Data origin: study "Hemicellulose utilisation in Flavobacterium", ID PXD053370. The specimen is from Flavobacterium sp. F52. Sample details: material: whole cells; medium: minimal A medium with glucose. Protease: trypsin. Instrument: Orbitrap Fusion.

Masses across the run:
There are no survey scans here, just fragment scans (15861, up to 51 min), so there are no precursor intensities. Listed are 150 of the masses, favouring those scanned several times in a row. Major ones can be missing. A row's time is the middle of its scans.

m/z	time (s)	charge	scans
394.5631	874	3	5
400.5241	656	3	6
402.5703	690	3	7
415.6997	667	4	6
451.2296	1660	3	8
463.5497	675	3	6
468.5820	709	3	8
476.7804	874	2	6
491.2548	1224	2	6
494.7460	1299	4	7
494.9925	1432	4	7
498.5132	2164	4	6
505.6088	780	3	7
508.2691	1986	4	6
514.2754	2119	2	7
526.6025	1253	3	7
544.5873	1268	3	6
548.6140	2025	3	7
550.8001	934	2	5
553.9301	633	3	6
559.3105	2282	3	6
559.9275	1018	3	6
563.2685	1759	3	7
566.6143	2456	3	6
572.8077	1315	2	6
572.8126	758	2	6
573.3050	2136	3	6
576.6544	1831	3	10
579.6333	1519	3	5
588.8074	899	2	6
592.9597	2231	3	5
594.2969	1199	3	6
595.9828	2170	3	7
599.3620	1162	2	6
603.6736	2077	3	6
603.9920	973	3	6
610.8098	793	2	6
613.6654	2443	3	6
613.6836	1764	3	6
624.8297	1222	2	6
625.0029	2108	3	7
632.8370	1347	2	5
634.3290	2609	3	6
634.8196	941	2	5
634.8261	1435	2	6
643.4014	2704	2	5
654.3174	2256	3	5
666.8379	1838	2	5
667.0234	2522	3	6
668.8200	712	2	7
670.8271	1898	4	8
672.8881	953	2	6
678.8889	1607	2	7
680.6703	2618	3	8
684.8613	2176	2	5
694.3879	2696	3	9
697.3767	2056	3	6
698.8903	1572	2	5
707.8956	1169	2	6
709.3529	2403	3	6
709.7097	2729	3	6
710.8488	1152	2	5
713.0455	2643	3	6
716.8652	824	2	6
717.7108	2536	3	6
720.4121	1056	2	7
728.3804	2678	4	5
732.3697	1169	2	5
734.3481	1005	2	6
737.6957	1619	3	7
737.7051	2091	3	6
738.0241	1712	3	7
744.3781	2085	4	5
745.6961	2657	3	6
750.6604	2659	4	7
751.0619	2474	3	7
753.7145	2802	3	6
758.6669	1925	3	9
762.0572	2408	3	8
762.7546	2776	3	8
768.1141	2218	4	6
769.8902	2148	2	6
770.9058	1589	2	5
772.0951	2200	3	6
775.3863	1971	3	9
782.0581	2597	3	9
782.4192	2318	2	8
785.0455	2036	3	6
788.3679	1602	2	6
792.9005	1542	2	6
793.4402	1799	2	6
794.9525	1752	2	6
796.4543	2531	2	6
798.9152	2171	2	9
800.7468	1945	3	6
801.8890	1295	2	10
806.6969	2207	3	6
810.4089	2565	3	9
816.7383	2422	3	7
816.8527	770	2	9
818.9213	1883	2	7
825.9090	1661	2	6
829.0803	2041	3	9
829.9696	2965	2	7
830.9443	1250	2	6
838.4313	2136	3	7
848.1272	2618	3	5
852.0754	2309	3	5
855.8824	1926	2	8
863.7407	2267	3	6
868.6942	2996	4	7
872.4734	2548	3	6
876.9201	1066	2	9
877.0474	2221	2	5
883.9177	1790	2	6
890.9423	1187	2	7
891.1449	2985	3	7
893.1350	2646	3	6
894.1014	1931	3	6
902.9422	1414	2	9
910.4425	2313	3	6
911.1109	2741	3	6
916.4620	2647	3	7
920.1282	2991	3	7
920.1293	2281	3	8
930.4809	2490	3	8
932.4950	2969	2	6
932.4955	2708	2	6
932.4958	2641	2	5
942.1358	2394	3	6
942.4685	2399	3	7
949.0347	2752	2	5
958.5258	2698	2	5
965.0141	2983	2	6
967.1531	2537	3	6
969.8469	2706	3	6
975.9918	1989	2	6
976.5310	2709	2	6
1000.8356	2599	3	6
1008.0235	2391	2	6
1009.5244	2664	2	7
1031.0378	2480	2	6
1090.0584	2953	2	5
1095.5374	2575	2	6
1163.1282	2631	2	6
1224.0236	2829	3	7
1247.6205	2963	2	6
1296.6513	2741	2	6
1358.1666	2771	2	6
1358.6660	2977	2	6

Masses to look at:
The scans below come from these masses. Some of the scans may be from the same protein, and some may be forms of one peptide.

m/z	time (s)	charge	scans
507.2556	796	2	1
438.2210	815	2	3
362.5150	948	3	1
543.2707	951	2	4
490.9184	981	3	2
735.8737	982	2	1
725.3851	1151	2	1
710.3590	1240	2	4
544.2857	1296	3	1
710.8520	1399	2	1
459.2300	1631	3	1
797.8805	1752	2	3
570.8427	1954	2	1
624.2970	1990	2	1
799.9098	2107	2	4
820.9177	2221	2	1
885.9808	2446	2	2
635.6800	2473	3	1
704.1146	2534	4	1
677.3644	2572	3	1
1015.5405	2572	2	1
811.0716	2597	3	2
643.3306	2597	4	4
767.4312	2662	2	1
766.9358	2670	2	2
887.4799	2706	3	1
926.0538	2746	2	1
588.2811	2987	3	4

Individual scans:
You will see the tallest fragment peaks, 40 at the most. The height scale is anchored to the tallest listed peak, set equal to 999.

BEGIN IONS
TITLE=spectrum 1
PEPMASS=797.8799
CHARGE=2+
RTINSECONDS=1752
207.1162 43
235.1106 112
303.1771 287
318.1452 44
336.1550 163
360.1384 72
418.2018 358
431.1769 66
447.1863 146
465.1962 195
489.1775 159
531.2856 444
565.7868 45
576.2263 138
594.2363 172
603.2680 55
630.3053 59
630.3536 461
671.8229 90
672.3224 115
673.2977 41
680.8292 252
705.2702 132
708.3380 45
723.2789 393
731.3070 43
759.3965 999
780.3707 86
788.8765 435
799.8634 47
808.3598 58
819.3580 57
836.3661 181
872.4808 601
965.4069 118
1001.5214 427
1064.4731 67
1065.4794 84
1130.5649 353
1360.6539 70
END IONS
What each peak is: 303.18 [y2] | 418.20 [y3] | 531.29 [y4] | 630.35 [y5] | 759.40 [y6] | 872.48 [y7] | 1001.52 [y8] | 1130.56 [y9] | 565.79 [y9^2+] | 630.31 [y10^2+] | 1360.65 [y11] | 680.83 [y11^2+] | 235.11 [b2] | 336.16 [b3] | 465.20 [b4] | 594.24 [b5] | 723.28 [b6] | 836.37 [b7] | 965.41 [b8] | 1064.47 [b9] | 671.82 [y11-H2O^2+] | 672.32 [y11-NH3^2+] | 318.15 [b3-H2O] | 447.19 [b4-H2O] | 576.23 [b5-H2O] | 705.27 [b6-H2O] | 788.88 [precursor-H2O^2+] | 360.14 [internal TEE] | 431.18 [internal ATEE] | 489.18 [internal TEEE] | 1065.48 [b9 isotope]
Top candidate: YATEEEIEVIDQR
Confidence: secure, 98%
From: Pyruvate dehydrogenase E1 component subunit alpha (acoA, A0AAC9D001, Flavobacterium anhuiense)

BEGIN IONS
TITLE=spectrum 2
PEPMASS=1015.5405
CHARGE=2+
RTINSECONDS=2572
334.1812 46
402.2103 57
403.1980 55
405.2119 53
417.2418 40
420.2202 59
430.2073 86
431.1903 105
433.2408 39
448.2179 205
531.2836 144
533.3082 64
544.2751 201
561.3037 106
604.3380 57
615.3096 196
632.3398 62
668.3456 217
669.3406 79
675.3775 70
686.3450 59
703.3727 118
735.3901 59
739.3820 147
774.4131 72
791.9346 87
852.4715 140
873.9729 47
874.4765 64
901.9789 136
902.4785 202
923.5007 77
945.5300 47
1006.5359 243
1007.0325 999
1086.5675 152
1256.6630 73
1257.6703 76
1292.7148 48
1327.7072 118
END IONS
What each peak is: 417.24 [y3] | 531.28 [y4] | 668.35 [y5] | 739.38 [y6] | 852.47 [y7] | 923.50 [y8] | 1086.57 [y9] | 1256.66 [y11] | 1327.71 [y12] | 735.39 [y14^2+] | 791.93 [y15^2+] | 901.98 [y17^2+] | 448.22 [b4] | 561.30 [b5] | 632.34 [b6] | 703.37 [b7] | 774.41 [b8] | 430.21 [b4-H2O] | 431.19 [b4-NH3] | 544.28 [b5-NH3] | 615.31 [b6-NH3] | 686.35 [b7-NH3] | 420.22 [a4] | 533.31 [a5] | 675.38 [a7] | 1006.54 [precursor-H2O^2+] | 1007.03 [precursor-NH3^2+] | 405.21 [internal GYLA] | 433.24 [internal VGYL] | 902.48 [y17^2+ isotope] | 1257.67 [y11 isotope]
Top candidate: QVGYLAAAGLYALAHNIER
Confidence: secure, 99%
From: Threonine aldolase (NU08_4000, A0A444VTR7, Flavobacterium anhuiense)

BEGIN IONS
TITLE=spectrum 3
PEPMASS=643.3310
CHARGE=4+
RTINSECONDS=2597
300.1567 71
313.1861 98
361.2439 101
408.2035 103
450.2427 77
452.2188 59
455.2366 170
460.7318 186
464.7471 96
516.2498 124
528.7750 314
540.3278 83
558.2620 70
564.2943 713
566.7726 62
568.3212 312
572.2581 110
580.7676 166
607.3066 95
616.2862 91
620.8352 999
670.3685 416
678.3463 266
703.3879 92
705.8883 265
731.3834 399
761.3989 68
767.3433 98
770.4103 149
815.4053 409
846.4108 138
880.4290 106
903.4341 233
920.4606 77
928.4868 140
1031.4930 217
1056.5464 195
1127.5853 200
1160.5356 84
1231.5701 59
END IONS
What each peak is: 361.24 [y3] | 607.31 [y5] | 678.35 [y6] | 815.41 [y7] | 408.20 [y7^2+] | 928.49 [y8] | 464.75 [y8^2+] | 1056.55 [y10] | 528.78 [y10^2+] | 1127.59 [y11] | 564.29 [y11^2+] | 620.84 [y12^2+] | 670.37 [y13^2+] | 705.89 [y14^2+] | 770.41 [y15^2+] | 920.46 [y18^2+] | 455.24 [b4] | 568.32 [b5] | 731.38 [b6] | 846.41 [b7] | 903.43 [b8] | 452.22 [b8^2+] | 1031.49 [b9] | 516.25 [b9^2+] | 1160.54 [b10] | 580.77 [b10^2+] | 1231.57 [b11] | 616.29 [b11^2+] | 761.40 [y15-H2O^2+] | 572.26 [b10-NH3^2+] | 540.33 [a5] | 703.39 [a6] | 313.19 [internal LAGA]
Top candidate: GFLHLYN(deam)GQEAVLAGALHAMDLTK
Confidence: secure, 99%
From: Pyruvate dehydrogenase E1 component subunit alpha (acoA, A0AAC9D001, Flavobacterium anhuiense)

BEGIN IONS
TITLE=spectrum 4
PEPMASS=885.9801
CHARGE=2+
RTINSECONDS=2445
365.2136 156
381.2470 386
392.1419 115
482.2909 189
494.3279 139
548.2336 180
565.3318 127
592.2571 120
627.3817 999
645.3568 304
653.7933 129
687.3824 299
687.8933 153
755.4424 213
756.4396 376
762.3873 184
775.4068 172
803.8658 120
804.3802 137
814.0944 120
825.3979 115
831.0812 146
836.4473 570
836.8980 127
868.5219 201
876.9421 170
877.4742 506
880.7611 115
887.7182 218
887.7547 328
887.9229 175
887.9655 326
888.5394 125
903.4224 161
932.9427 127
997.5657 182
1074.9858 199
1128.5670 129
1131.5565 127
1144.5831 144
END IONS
What each peak is: 627.38 [y5] | 755.44 [y6] | 868.52 [y7] | 997.57 [y8] | 836.45 [y14^2+] | 381.25 [b4] | 482.29 [b5] | 645.36 [b6] | 1144.58 [b10] | 877.47 [precursor-NH3^2+]
Top candidate: VPIATYEELQPLIER
Confidence: secure, 99%
From: GH3 auxin-responsive promoter (NU08_4068, A0A444VTJ4, Flavobacterium anhuiense)

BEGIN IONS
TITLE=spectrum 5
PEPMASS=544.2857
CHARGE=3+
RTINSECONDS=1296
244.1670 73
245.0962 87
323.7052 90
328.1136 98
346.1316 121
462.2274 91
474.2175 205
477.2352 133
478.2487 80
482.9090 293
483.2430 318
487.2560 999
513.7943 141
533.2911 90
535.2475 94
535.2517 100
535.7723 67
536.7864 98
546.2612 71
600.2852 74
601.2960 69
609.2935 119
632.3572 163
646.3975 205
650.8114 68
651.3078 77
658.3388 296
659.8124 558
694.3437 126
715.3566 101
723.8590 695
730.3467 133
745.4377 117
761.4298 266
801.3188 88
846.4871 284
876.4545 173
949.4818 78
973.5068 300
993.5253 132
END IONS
What each peak is: 244.17 [y2] | 646.40 [y5] | 323.71 [y5^2+] | 761.43 [y6] | 876.45 [y7] | 973.51 [y8] | 487.26 [y8^2+] | 609.29 [y10^2+] | 659.81 [y11^2+] | 723.86 [y12^2+] | 482.91 [y12^3+] | 658.34 [b6] | 694.34 [b12^2+] | 478.25 [y8-H2O^2+] | 535.77 [y9-H2O^2+] | 600.29 [y10-H2O^2+] | 650.81 [y11-H2O^2+] | 651.31 [y11-NH3^2+] | 715.36 [y12-NH3^2+] | 328.11 [internal DPD] | 474.22 [internal KTED] | 730.35 [internal PDDFRV] | 483.24 [y12^3+ isotope]
Top candidate: AIKTEDPDDFRVPK
Confidence: secure, 99%
From: Transcription termination factor-like protein (NU08_2423, A0A444VY27, Flavobacterium anhuiense)

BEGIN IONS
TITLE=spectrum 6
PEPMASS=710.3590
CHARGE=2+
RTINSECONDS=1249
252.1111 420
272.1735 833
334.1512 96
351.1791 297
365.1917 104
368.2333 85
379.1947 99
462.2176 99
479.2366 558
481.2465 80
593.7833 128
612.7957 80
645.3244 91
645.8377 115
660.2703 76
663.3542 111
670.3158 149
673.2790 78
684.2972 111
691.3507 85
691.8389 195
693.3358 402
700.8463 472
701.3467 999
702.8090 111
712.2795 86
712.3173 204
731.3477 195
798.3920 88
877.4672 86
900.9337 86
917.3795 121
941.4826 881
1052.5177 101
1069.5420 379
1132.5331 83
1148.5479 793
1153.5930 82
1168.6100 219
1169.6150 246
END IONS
What each peak is: 272.17 [y2] | 731.35 [y7] | 941.48 [y9] | 1069.54 [y10] | 1168.61 [y11] | 252.11 [b2] | 351.18 [b3] | 479.24 [b4] | 1148.55 [b11] | 1052.52 [y10-NH3] | 334.15 [b3-NH3] | 701.35 [precursor-H2O^2+] | 365.19 [internal HVQ] | 1169.62 [y11 isotope]
Top candidate: NHVQPIGMGVDPR
Confidence: probable, 90%
From: Pyruvate dehydrogenase E1 component subunit alpha (acoA, A0AAC9D001, Flavobacterium anhuiense)

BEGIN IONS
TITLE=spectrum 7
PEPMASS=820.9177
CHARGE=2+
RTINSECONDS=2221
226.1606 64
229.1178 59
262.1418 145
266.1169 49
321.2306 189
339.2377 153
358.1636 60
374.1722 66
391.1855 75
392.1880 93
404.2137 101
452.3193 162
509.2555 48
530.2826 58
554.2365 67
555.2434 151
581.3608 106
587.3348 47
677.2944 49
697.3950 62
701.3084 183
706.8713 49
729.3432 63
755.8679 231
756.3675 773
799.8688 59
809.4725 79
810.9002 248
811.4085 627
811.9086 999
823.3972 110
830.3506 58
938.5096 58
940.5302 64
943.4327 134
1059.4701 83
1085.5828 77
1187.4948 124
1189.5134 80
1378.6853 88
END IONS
What each peak is: none
Top candidate: no peptide assigned

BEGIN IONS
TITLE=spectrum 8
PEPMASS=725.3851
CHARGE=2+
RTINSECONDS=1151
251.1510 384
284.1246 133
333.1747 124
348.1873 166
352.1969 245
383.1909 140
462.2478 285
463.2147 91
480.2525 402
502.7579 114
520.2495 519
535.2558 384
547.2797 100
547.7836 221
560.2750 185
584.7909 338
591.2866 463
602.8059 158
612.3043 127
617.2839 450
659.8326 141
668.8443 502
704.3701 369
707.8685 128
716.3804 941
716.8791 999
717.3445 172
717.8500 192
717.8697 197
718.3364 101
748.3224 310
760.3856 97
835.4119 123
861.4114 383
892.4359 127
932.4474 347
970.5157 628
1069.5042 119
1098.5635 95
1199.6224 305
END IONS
What each peak is: 333.17 [y3] | 970.52 [y9] | 1098.56 [y10] | 1199.62 [y11] | 668.84 [y12^2+] | 251.15 [b2] | 352.20 [b3] | 480.25 [b4] | 502.76 [b9^2+] | 659.83 [y12-H2O^2+] | 462.25 [b4-H2O] | 560.28 [b5-NH3] | 716.38 [precursor-H2O^2+] | 716.88 [precursor-NH3^2+] | 284.12 [internal PGE]
Top candidate: LHTQPGEQLIADK
Confidence: secure, 99%
From: Threonine aldolase (NU08_4000, A0A444VTR7, Flavobacterium anhuiense)

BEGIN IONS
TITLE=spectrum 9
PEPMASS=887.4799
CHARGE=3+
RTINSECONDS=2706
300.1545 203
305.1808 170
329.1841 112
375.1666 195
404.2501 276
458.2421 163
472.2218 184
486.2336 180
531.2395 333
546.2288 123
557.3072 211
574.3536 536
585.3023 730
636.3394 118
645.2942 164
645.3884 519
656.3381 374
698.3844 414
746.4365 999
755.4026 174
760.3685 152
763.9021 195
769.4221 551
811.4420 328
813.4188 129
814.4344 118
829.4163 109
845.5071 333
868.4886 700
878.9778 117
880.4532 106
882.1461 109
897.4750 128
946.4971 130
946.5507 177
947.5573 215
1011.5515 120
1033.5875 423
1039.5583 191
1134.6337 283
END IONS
What each peak is: 305.18 [y3] | 404.25 [y4] | 574.35 [y6] | 645.39 [y7] | 746.44 [y8] | 845.51 [y9] | 946.55 [y10] | 1033.59 [y11] | 1134.63 [y12] | 811.44 [y16^2+] | 300.15 [b3] | 486.23 [b4] | 585.30 [b5] | 698.38 [b6] | 769.42 [b7] | 868.49 [b8] | 1039.56 [b10] | 458.24 [a4] | 557.31 [a5] | 375.17 [internal NPY]
Top candidate: IGEWVLAVGNPYNLTSTVTAGIVSAK
Confidence: secure, 99%

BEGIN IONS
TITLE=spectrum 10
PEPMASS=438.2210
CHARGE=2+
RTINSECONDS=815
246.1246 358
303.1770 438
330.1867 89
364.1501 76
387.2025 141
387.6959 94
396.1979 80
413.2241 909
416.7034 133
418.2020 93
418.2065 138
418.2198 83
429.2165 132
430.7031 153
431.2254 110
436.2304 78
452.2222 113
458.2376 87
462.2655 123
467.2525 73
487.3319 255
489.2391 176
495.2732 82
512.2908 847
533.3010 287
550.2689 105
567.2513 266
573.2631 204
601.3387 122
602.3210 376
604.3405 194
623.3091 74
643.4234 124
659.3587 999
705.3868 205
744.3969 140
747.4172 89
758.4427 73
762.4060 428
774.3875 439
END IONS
What each peak is: 413.22 [y3] | 512.29 [y4] | 659.36 [y5] | 330.19 [y5^2+] | 774.39 [y6] | 387.70 [y6^2+] | 364.15 [b3] | 396.20 [y3-NH3] | 495.27 [y4-NH3] | 429.22 [precursor-H2O^2+]
Top candidate: TDFVHTR
Confidence: probable, 95%
From: DGTPase (dgt, A0AAC9CY04, Flavobacterium anhuiense)

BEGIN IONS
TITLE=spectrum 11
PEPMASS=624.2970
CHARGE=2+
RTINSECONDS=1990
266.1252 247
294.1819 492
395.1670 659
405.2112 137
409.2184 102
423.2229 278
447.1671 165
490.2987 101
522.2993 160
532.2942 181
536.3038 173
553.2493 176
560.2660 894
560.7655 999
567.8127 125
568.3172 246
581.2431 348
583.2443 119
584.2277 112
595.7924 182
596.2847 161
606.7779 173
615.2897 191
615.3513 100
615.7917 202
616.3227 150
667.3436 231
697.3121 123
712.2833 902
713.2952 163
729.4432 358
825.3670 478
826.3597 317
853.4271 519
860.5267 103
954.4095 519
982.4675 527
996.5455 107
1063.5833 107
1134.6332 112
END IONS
What each peak is: 294.18 [y2] | 423.22 [y3] | 536.30 [y4] | 667.34 [y5] | 853.43 [y6] | 982.47 [y7] | 560.27 [y8^2+] | 595.79 [y9^2+] | 266.13 [b3] | 395.17 [b4] | 581.24 [b5] | 712.28 [b6] | 825.37 [b7] | 954.41 [b8] | 405.21 [y3-H2O] | 553.25 [a5] | 615.29 [precursor-H2O^2+] | 615.79 [precursor-NH3^2+] | 447.17 [internal EWM] | 584.23 [internal HEWM] | 560.77 [y8^2+ isotope]
Top candidate: GAHEWMIEFK
Confidence: secure, 99%
From: GH3 auxin-responsive promoter (NU08_4068, A0A444VTJ4, Flavobacterium anhuiense)

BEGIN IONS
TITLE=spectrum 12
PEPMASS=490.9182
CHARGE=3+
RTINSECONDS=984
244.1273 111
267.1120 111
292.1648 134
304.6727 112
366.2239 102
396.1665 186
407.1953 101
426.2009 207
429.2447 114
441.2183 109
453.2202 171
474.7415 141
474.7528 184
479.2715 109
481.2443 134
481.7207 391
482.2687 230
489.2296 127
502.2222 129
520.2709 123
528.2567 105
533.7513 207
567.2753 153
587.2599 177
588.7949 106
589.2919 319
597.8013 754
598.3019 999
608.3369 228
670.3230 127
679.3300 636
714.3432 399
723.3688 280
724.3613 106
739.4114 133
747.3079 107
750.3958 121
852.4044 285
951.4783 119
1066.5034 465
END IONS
What each peak is: 608.34 [y5] | 304.67 [y5^2+] | 723.37 [y6] | 852.40 [y7] | 951.48 [y8] | 1066.50 [y9] | 533.75 [y9^2+] | 597.80 [y10^2+] | 679.33 [y11^2+] | 453.22 [y11^3+] | 520.27 [b4] | 588.79 [y10-H2O^2+] | 589.29 [y10-NH3^2+] | 670.32 [y11-H2O^2+] | 244.13 [internal KD] | 292.16 [internal YK] | 598.30 [y10^2+ isotope]
Top candidate: LYKDVEDKDFAK
Confidence: secure, 99%
From: Transcription termination factor-like protein (NU08_2423, A0A444VY27, Flavobacterium anhuiense)

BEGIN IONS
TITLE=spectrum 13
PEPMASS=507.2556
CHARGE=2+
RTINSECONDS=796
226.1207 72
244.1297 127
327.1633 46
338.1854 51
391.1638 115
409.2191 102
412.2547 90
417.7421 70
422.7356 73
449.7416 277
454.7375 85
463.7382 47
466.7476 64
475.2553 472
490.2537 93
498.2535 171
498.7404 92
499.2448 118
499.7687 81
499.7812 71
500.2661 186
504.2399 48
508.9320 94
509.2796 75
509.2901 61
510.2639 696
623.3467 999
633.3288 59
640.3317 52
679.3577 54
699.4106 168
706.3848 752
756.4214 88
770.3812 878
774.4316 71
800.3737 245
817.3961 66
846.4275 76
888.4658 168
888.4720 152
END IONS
What each peak is: 338.19 [y2] | 409.22 [y3] | 510.26 [y4] | 623.35 [y5] | 770.38 [y6] | 449.74 [y7^2+] | 244.13 [b2] | 391.16 [b3] | 504.24 [b4] | 706.38 [y6-CH4SO] | 417.74 [y7-CH4SO^2+] | 226.12 [b2-H2O] | 327.16 [b3-CH4SO] | 475.26 [precursor-CH4SO^2+] | 498.25 [precursor-H2O^2+] | 498.74 [precursor-NH3^2+]
Top candidate: DKM(ox)ITAYR
Confidence: secure, 99%
From: Pyruvate dehydrogenase E1 component subunit alpha (acoA, A0AAC9D001, Flavobacterium anhuiense)

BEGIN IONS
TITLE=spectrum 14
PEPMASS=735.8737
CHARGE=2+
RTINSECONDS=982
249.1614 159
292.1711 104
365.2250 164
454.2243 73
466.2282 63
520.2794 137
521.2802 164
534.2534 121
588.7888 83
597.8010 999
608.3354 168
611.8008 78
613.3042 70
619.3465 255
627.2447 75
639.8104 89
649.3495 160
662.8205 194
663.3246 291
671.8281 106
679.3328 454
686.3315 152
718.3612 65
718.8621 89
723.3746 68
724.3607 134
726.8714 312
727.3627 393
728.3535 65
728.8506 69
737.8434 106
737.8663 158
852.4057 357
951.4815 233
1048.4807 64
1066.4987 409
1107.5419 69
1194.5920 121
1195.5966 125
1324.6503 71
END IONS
Same neutral mass as scan 12, at another charge and at about the same time. Recurring here: scan 12's b4, y5, y6, y7, y8, y9, y10^2+ and y11^2+.
What each peak is: 365.23 [y3] | 608.34 [y5] | 723.37 [y6] | 852.41 [y7] | 951.48 [y8] | 1066.50 [y9] | 1194.59 [y10] | 597.80 [y10^2+] | 679.33 [y11^2+] | 520.28 [b4] | 619.35 [b5] | 1324.65 [b11] | 662.82 [b11^2+] | 1048.48 [y9-H2O] | 588.79 [y10-H2O^2+] | 249.16 [a2] | 726.87 [precursor-H2O^2+] | 727.36 [precursor-NH3^2+] | 663.32 [b11^2+ isotope] | 1195.60 [y10 isotope]
Top candidate: LYKDVEDKDFAK
Confidence: secure, 99%
From: Transcription termination factor-like protein (NU08_2423, A0A444VY27, Flavobacterium anhuiense)

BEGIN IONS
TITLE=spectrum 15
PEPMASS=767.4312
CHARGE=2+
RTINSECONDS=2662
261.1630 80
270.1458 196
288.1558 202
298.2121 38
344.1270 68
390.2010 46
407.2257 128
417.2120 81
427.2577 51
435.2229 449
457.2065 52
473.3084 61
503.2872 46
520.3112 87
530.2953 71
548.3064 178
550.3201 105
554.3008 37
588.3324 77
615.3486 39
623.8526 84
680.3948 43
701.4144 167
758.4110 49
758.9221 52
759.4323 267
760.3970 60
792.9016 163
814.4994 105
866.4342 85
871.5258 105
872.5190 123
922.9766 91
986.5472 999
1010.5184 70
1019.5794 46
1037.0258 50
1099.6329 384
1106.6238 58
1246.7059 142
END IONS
What each peak is: 473.31 [y4] | 588.33 [y5] | 701.41 [y6] | 814.50 [y7] | 871.53 [y8] | 986.55 [y9] | 1099.63 [y10] | 550.32 [y10^2+] | 1246.71 [y11] | 623.85 [y11^2+] | 680.39 [y12^2+] | 288.16 [b3] | 435.22 [b4] | 548.31 [b5] | 427.26 [y8-H2O^2+] | 615.35 [y11-NH3^2+] | 270.15 [b3-H2O] | 417.21 [b4-H2O] | 530.30 [b5-H2O] | 407.23 [a4] | 520.31 [a5] | 758.92 [precursor-NH3^2+]
Top candidate: SSIFIN(deam)GILDNLVK
Confidence: probable, 95%
From: Transcription termination factor-like protein (NU08_2423, A0A444VY27, Flavobacterium anhuiense)

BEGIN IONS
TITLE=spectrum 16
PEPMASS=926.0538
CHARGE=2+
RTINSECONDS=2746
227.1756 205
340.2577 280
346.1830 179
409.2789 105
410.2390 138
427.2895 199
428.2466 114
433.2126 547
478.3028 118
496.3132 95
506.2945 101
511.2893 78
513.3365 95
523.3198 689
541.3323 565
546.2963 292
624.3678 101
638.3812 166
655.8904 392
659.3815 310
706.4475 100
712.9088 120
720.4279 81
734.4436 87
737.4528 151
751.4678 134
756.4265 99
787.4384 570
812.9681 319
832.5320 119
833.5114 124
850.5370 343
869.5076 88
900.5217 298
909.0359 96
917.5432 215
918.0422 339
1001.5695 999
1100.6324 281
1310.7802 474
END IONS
What each peak is: 346.18 [y3] | 433.21 [y4] | 546.30 [y5] | 659.38 [y6] | 787.44 [y7] | 900.52 [y8] | 1001.57 [y9]
Top candidate: IAINNPLITLQLLSGNR selected as M+1
Confidence: probable, 90%
From: Gliding motility-associated C-terminal domain-containing protein (SAMN02927916_2528, A0ABY0LRL8, Flavobacterium anhuiense)

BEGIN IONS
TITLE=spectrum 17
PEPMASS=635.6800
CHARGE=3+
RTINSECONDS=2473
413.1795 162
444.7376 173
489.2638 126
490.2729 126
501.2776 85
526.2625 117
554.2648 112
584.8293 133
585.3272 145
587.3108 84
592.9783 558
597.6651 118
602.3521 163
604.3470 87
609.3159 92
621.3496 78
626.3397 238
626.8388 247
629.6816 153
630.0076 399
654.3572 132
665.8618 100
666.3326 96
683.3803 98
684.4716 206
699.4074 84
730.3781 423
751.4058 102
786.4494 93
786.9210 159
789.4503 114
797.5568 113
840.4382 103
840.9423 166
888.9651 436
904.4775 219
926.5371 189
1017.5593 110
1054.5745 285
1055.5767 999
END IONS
What each peak is: 789.45 [y6] | 904.48 [y7] | 1017.56 [y8] | 626.34 [y10^2+] | 840.44 [y13^2+] | 888.97 [y14^2+] | 592.98 [y14^3+] | 654.36 [b5] | 751.41 [b6] | 444.74 [b7^2+] | 501.28 [b8^2+] | 609.32 [b10^2+] | 665.86 [b11^2+] | 730.38 [b12^2+] | 786.92 [b13^2+] | 629.68 [precursor-H2O^3+] | 630.01 [precursor-NH3^3+] | 413.18 [internal PWE] | 526.26 [internal PWEI] | 626.84 [y10^2+ isotope] | 840.94 [y13^2+ isotope]
Top candidate: KPWEIPHLDTLELWK
Confidence: secure, 99%
From: 3'-5' exonuclease related to the exonuclease domain of PolB (BB050_01706, A0AAC9D3D0, Flavobacterium anhuiense)

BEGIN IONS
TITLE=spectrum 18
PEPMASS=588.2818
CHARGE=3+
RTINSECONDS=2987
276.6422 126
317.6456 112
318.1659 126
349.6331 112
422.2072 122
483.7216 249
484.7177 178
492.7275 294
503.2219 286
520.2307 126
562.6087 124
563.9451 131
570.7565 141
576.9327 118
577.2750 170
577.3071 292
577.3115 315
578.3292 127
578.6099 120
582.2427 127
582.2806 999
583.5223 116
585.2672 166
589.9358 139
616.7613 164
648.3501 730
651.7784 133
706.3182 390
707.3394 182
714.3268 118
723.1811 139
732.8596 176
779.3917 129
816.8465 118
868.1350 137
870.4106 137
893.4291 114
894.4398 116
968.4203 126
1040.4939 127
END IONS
What each peak is: 577.31 [y4] | 648.35 [y5] | 779.39 [y6] | 893.43 [y7] | 1040.49 [y8] | 870.41 [b8] | 492.73 [b9^2+] | 317.65 [b6-H2O^2+] | 706.32 [b7-NH3] | 483.72 [b9-H2O^2+] | 582.28 [precursor-H2O^3+] | 894.44 [y7 isotope]
Top candidate: QGSLHEAFNMAMLWK
Confidence: probable, 90%
From: Pyruvate dehydrogenase E1 component subunit alpha (acoA, A0AAC9D001, Flavobacterium anhuiense)

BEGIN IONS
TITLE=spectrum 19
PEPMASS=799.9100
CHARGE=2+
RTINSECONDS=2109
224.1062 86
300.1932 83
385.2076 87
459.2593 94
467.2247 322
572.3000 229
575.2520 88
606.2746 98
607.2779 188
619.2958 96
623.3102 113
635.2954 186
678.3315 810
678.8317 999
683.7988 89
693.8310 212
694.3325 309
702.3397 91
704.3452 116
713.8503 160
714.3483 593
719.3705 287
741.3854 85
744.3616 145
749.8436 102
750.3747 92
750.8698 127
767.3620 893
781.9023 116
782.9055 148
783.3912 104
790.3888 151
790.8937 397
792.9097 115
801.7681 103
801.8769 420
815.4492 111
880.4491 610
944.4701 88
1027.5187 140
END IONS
What each peak is: 467.22 [y3] | 623.31 [y5] | 767.36 [y7] | 880.45 [y8] | 1027.52 [y9] | 693.83 [y13^2+] | 750.37 [y14^2+] | 300.19 [b3] | 572.30 [b6] | 719.37 [b7] | 702.34 [b7-NH3] | 790.89 [precursor-H2O^2+] | 694.33 [y13^2+ isotope] | 750.87 [y14^2+ isotope]
Top candidate: VISSANFLSGGVYER
Confidence: secure, 99%

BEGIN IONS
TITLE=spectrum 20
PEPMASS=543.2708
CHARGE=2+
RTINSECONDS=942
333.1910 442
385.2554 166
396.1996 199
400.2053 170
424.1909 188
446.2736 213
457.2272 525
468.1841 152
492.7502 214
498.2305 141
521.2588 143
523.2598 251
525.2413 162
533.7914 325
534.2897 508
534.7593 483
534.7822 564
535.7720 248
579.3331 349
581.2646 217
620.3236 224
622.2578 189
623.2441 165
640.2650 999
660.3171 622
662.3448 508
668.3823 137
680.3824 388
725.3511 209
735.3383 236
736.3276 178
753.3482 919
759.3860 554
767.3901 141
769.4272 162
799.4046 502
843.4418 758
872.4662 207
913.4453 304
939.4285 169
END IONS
What each peak is: 333.19 [y2] | 446.27 [y3] | 662.34 [y5] | 799.40 [y6] | 400.21 [y6^2+] | 913.45 [y7] | 457.23 [y7^2+] | 492.75 [y8^2+] | 424.19 [b4] | 525.24 [b5] | 640.27 [b6] | 753.35 [b7] | 939.43 [b8] | 622.26 [b6-H2O] | 623.24 [b6-NH3] | 735.34 [b7-H2O] | 736.33 [b7-NH3] | 396.20 [a4] | 725.35 [a7] | 534.76 [precursor-NH3^2+] | 468.18 [internal NHTD]
Top candidate: TANHTDIWK
Confidence: secure, 99%
From: Pyruvate dehydrogenase E1 component subunit alpha (acoA, A0AAC9D001, Flavobacterium anhuiense)
Likely also present: QIYTGHPLR [z=2] - 385.26 [y3] | 579.33 [y5] | 680.38 [y6] | 843.44 [y7]

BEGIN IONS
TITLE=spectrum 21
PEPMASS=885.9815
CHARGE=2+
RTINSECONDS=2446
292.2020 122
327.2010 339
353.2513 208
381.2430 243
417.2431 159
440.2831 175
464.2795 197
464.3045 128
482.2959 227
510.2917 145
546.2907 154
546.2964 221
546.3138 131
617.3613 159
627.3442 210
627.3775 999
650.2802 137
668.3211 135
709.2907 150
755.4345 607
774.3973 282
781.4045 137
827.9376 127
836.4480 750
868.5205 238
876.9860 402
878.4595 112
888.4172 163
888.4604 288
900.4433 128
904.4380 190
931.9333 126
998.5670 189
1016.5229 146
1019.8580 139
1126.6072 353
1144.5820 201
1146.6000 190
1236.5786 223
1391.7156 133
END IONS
The same precursor as scan 4 and at about the same time. The peaks in common include that scan's b4, b5, b10, y5, y6, y7 and y14^2+.
What each peak is: 417.24 [y3] | 627.38 [y5] | 755.43 [y6] | 868.52 [y7] | 1126.61 [y9] | 836.45 [y14^2+] | 381.24 [b4] | 482.30 [b5] | 774.40 [b7] | 1016.52 [b9] | 1144.58 [b10] | 827.94 [y14-NH3^2+] | 292.20 [b3-H2O] | 464.28 [b5-H2O] | 627.34 [b6-H2O] | 353.25 [a4] | 546.29 [internal PIATY]
Top candidate: VPIATYEELQPLIER
Confidence: secure, 99%
From: GH3 auxin-responsive promoter (NU08_4068, A0A444VTJ4, Flavobacterium anhuiense)

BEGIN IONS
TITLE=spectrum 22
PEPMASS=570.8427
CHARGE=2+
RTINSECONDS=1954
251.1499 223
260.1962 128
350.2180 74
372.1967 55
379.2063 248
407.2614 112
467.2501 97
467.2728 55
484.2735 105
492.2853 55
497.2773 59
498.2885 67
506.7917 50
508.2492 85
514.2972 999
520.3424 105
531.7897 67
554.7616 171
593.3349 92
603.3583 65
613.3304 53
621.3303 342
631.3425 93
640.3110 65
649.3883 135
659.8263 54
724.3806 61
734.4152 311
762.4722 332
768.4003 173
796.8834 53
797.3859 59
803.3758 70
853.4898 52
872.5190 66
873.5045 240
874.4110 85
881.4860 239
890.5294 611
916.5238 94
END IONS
What each peak is: 260.20 [y2] | 407.26 [y3] | 520.34 [y4] | 649.39 [y5] | 762.47 [y6] | 890.53 [y7] | 514.30 [y8^2+] | 251.15 [b2] | 379.21 [b3] | 492.29 [b4] | 621.33 [b5] | 734.42 [b6] | 881.49 [b7] | 872.52 [y7-H2O] | 873.50 [y7-NH3] | 593.33 [a5] | 853.49 [a7] | 484.27 [internal QIEL] | 508.25 [internal HQIE]
Top candidate: IHQIELFLK
Confidence: secure, 99%
From: GH3 auxin-responsive promoter (NU08_4068, A0A444VTJ4, Flavobacterium anhuiense)

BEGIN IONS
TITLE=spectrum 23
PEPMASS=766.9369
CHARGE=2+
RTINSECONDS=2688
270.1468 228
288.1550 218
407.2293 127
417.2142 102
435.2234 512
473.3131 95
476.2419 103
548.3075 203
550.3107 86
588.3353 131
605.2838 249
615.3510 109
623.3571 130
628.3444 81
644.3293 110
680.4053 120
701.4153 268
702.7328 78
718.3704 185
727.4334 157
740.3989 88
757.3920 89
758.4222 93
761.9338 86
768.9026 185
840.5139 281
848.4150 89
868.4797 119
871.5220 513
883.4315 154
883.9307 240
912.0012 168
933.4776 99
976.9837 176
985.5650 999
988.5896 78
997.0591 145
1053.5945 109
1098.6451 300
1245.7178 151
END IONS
Compared with scan 15, the neutral mass is about 0.99 Da lighter. The peaks in common include scan 15's b3, b4, b5, y5, y6 and y8. Shifted by that mass, divided by the ion's charge: scan 15's y9 to 985.57, y10 to 1098.65, y11 to 1245.72, y11^2+ to 623.36.
What each peak is: 588.34 [y5] | 701.42 [y6] | 871.52 [y8] | 985.57 [y9] | 1098.65 [y10] | 1245.72 [y11] | 623.36 [y11^2+] | 288.16 [b3] | 435.22 [b4] | 548.31 [b5] | 270.15 [b3-H2O] | 417.21 [b4-H2O] | 407.23 [a4] | 758.42 [precursor-NH3^2+]
Top candidate: SSIFINGILDNLVK
Confidence: secure, 99%
From: Transcription termination factor-like protein (NU08_2423, A0A444VY27, Flavobacterium anhuiense)

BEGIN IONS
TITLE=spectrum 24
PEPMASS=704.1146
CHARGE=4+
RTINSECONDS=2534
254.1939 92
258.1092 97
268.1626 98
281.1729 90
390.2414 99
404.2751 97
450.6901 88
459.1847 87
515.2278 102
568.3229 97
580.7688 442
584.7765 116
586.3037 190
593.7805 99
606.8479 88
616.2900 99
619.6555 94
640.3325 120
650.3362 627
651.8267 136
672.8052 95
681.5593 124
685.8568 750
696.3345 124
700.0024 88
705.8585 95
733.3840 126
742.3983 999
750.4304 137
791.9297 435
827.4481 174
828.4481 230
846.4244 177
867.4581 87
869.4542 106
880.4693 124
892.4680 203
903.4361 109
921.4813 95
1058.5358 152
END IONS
Against scan 3, this peptide measures about 243.13 Da heavier. Shared peaks include scan 3's b5, b7, b8, b10^2+ and b11^2+. Moved by the same mass, divided by the ion's charge: scan 3's y6 to 921.48 (y8 here), y7 to 1058.54 (y9 here), y8^2+ to 586.30 (y10^2+ here), y10^2+ to 650.34 (y12^2+ here), y11^2+ to 685.86 (y13^2+ here).
What each peak is: 390.24 [y3] | 921.48 [y8] | 1058.54 [y9] | 586.30 [y10^2+] | 650.34 [y12^2+] | 685.86 [y13^2+] | 742.40 [y14^2+] | 791.93 [y15^2+] | 827.45 [y16^2+] | 568.32 [b5] | 846.42 [b7] | 903.44 [b8] | 580.77 [b10^2+] | 616.29 [b11^2+] | 733.38 [y14-H2O^2+] | 869.45 [b17-H2O^2+] | 258.11 [internal QE]
Top candidate: GFLHLYN(deam)GQEAVLAGALHAMDLTKDK
Confidence: probable, 85%
From: Pyruvate dehydrogenase E1 component subunit alpha (acoA, A0AAC9D001, Flavobacterium anhuiense)

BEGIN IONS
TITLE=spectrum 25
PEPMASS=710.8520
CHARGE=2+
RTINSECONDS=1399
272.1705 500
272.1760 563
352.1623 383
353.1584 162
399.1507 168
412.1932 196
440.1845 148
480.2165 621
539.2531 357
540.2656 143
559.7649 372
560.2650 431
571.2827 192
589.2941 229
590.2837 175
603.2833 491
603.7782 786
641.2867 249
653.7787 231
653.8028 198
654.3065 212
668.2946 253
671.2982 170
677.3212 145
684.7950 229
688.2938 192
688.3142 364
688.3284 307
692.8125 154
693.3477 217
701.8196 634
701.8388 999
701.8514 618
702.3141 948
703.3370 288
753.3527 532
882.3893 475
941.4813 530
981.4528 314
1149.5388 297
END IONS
What each peak is: 272.17 [y2] | 941.48 [y9] | 352.16 [b3] | 480.22 [b4] | 1149.54 [b11] | 701.85 [precursor-H2O^2+]
Top candidate: N(deam)HVQPIGMGVDPR
Confidence: uncertain, 40%
From: Pyruvate dehydrogenase E1 component subunit alpha (acoA, A0AAC9D001, Flavobacterium anhuiense), if the peptide is right

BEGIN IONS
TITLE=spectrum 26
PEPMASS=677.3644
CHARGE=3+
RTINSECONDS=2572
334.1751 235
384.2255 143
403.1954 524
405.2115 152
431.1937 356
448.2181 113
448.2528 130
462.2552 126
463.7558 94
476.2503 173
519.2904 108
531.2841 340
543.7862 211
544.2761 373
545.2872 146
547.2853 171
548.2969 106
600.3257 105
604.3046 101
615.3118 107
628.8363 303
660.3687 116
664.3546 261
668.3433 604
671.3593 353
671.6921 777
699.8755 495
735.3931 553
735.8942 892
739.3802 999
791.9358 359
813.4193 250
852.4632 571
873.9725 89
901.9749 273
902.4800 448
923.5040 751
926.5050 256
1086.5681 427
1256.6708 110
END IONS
The same neutral mass as scan 2, in a different charge state and at about the same time. Shared peaks include scan 2's y6, y7, y8, y9, y11, y14^2+, y15^2+ and y17^2+.
What each peak is: 531.28 [y4] | 668.34 [y5] | 739.38 [y6] | 852.46 [y7] | 923.50 [y8] | 462.26 [y8^2+] | 1086.57 [y9] | 543.79 [y9^2+] | 600.33 [y10^2+] | 1256.67 [y11] | 628.84 [y11^2+] | 664.35 [y12^2+] | 699.88 [y13^2+] | 735.39 [y14^2+] | 791.94 [y15^2+] | 901.97 [y17^2+] | 448.22 [b4] | 431.19 [b4-NH3] | 544.28 [b5-NH3] | 615.31 [b6-NH3] | 813.42 [b9-H2O] | 926.51 [b10-H2O] | 671.36 [precursor-H2O^3+] | 671.69 [precursor-NH3^3+] | 334.18 [internal GYL] | 405.21 [internal GYLA] | 735.89 [y14^2+ isotope] | 902.48 [y17^2+ isotope]
Top candidate: QVGYLAAAGLYALAHNIER
Confidence: secure, 99%
From: Threonine aldolase (NU08_4000, A0A444VTR7, Flavobacterium anhuiense)

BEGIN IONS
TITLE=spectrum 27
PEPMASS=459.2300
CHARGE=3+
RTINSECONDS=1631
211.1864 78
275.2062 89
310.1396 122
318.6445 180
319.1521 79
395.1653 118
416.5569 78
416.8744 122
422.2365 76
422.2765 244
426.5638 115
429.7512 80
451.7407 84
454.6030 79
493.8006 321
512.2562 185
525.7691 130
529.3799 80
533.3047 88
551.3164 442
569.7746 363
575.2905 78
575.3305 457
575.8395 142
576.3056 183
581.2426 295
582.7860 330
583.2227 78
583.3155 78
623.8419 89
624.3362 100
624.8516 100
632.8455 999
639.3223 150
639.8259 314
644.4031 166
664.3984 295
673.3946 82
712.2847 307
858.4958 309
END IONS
Against scan 11, the neutral mass is about 128.09 Da heavier. Recurring here: that scan's b4, b5 and b6. Moved by the same mass: scan 11's y2 to 422.28 (y3 here), y3 to 551.32 (y4 here), y4 to 664.40 (y5 here).
What each peak is: 275.21 [y2] | 422.28 [y3] | 551.32 [y4] | 664.40 [y5] | 395.17 [b4] | 581.24 [b5] | 712.28 [b6] | 533.30 [y4-H2O]
Top candidate: GAHEWMIEFKK
Confidence: secure, 99%
From: GH3 auxin-responsive promoter (NU08_4068, A0A444VTJ4, Flavobacterium anhuiense)

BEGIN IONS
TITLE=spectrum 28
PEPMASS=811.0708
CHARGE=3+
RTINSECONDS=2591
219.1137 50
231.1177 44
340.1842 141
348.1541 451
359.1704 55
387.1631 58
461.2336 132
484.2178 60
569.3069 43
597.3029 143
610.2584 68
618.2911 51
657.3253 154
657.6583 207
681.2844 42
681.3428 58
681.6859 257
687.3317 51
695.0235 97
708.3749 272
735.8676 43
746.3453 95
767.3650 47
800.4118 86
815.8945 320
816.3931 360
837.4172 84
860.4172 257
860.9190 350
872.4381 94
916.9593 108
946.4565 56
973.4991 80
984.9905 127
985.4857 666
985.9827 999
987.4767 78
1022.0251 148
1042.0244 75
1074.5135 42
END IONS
What each peak is: none
Top candidate: unknown

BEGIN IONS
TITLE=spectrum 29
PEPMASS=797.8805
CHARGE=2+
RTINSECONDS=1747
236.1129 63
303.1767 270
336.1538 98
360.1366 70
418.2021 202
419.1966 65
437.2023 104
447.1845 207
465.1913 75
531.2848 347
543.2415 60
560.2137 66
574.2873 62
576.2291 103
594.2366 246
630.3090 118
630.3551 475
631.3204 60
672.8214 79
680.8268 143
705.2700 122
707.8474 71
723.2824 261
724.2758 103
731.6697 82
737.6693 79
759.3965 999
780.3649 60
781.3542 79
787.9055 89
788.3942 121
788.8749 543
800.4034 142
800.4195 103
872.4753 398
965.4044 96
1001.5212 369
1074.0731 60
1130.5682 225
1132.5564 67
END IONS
Same precursor as scan 1 and at about the same time. The peaks in common include that scan's y4, y5, y6, y7, y8, y9, y10^2+ and y11^2+.
What each peak is: 303.18 [y2] | 418.20 [y3] | 531.28 [y4] | 630.36 [y5] | 759.40 [y6] | 872.48 [y7] | 1001.52 [y8] | 1130.57 [y9] | 630.31 [y10^2+] | 680.83 [y11^2+] | 336.15 [b3] | 465.19 [b4] | 594.24 [b5] | 723.28 [b6] | 965.40 [b8] | 447.18 [b4-H2O] | 576.23 [b5-H2O] | 705.27 [b6-H2O] | 437.20 [a4] | 788.87 [precursor-H2O^2+] | 360.14 [internal TEE]
Top candidate: YATEEEIEVIDQR
Confidence: secure, 99%
From: Pyruvate dehydrogenase E1 component subunit alpha (acoA, A0AAC9D001, Flavobacterium anhuiense)

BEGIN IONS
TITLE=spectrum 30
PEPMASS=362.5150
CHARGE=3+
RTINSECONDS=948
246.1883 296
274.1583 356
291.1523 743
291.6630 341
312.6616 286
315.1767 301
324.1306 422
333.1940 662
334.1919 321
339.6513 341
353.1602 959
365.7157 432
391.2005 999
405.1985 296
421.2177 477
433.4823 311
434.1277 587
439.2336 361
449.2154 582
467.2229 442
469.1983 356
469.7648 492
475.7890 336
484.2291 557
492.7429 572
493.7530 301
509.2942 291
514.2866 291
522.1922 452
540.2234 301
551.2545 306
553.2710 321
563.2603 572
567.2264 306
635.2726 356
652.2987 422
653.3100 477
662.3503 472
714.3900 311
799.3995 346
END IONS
Same neutral mass as scan 20, in a different charge state and at about the same time. The peaks in common include that scan's y2, y5, y6 and y8^2+.
What each peak is: 333.19 [y2] | 662.35 [y5] | 799.40 [y6] | 492.74 [y8^2+] | 391.20 [y6-H2O^2+] | 484.23 [y8-NH3^2+] | 467.22 [internal HTDI]
Top candidate: TANHTDIWK
Confidence: probable, 95%
From: Pyruvate dehydrogenase E1 component subunit alpha (acoA, A0AAC9D001, Flavobacterium anhuiense)

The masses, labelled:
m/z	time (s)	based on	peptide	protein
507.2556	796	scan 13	DKM(ox)ITAYR	acoA
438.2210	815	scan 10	TDFVHTR	dgt
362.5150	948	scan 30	TANHTDIWK	acoA
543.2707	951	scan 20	TANHTDIWK	acoA
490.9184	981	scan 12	LYKDVEDKDFAK	Transcription termination factor-like protein (A0A444VY27)
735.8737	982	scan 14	LYKDVEDKDFAK	Transcription termination factor-like protein (A0A444VY27)
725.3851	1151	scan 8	LHTQPGEQLIADK	Threonine aldolase (A0A444VTR7)
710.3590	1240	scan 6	NHVQPIGMGVDPR	acoA
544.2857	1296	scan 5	AIKTEDPDDFRVPK	Transcription termination factor-like protein (A0A444VY27)
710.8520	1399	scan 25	N(deam)HVQPIGMGVDPR (only a guess)	acoA, if the peptide is right
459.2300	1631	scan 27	GAHEWMIEFKK	GH3 auxin-responsive promoter (A0A444VTJ4)
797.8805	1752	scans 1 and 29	YATEEEIEVIDQR	acoA
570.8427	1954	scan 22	IHQIELFLK	GH3 auxin-responsive promoter (A0A444VTJ4)
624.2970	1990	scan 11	GAHEWMIEFK	GH3 auxin-responsive promoter (A0A444VTJ4)
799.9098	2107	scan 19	VISSANFLSGGVYER	-
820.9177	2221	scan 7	unknown	-
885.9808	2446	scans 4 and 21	VPIATYEELQPLIER	GH3 auxin-responsive promoter (A0A444VTJ4)
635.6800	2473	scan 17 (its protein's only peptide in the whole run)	KPWEIPHLDTLELWK	3'-5' exonuclease related to the exonuclease domain of PolB (A0AAC9D3D0) (rests on one peptide)
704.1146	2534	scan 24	GFLHLYN(deam)GQEAVLAGALHAMDLTKDK	acoA
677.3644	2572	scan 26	QVGYLAAAGLYALAHNIER	Threonine aldolase (A0A444VTR7)
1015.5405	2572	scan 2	QVGYLAAAGLYALAHNIER	Threonine aldolase (A0A444VTR7)
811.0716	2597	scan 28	unknown	-
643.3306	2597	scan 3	GFLHLYN(deam)GQEAVLAGALHAMDLTK	acoA
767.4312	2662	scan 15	SSIFIN(deam)GILDNLVK	Transcription termination factor-like protein (A0A444VY27)
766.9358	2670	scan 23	SSIFINGILDNLVK	Transcription termination factor-like protein (A0A444VY27)
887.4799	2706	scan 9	IGEWVLAVGNPYNLTSTVTAGIVSAK	-
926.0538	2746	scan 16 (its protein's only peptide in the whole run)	IAINNPLITLQLLSGNR selected as M+1	Gliding motility-associated C-terminal domain-containing protein (A0ABY0LRL8) (rests on one peptide)
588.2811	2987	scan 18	QGSLHEAFNMAMLWK	acoA

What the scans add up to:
- Scans 1, 3, 6, 13, 18, 20, 24, 29 and 30: 7 peptides of Pyruvate dehydrogenase E1 component subunit alpha (acoA, A0AAC9D001, Flavobacterium anhuiense). These scans cover residues 37-81, 152-166, 187-195 and 280-292 of its 332 residues. Scan 25 may belong here too.
- Scans 2, 8 and 26: 2 peptides of Threonine aldolase (NU08_4000, A0A444VTR7, Flavobacterium anhuiense). These scans cover residues 69-81 and 234-252 of its 339 residues.
- Scans 4, 11, 21, 22 and 27: 4 peptides of GH3 auxin-responsive promoter (NU08_4068, A0A444VTJ4, Flavobacterium anhuiense). These scans cover residues 18-26, 67-81 and 414-424 of its 503 residues.
- Scans 5, 12, 14, 15 and 23: 3 peptides of Transcription termination factor-like protein (NU08_2423, A0A444VY27, Flavobacterium anhuiense). These scans cover residues 178-203 and 274-287 of its 303 residues.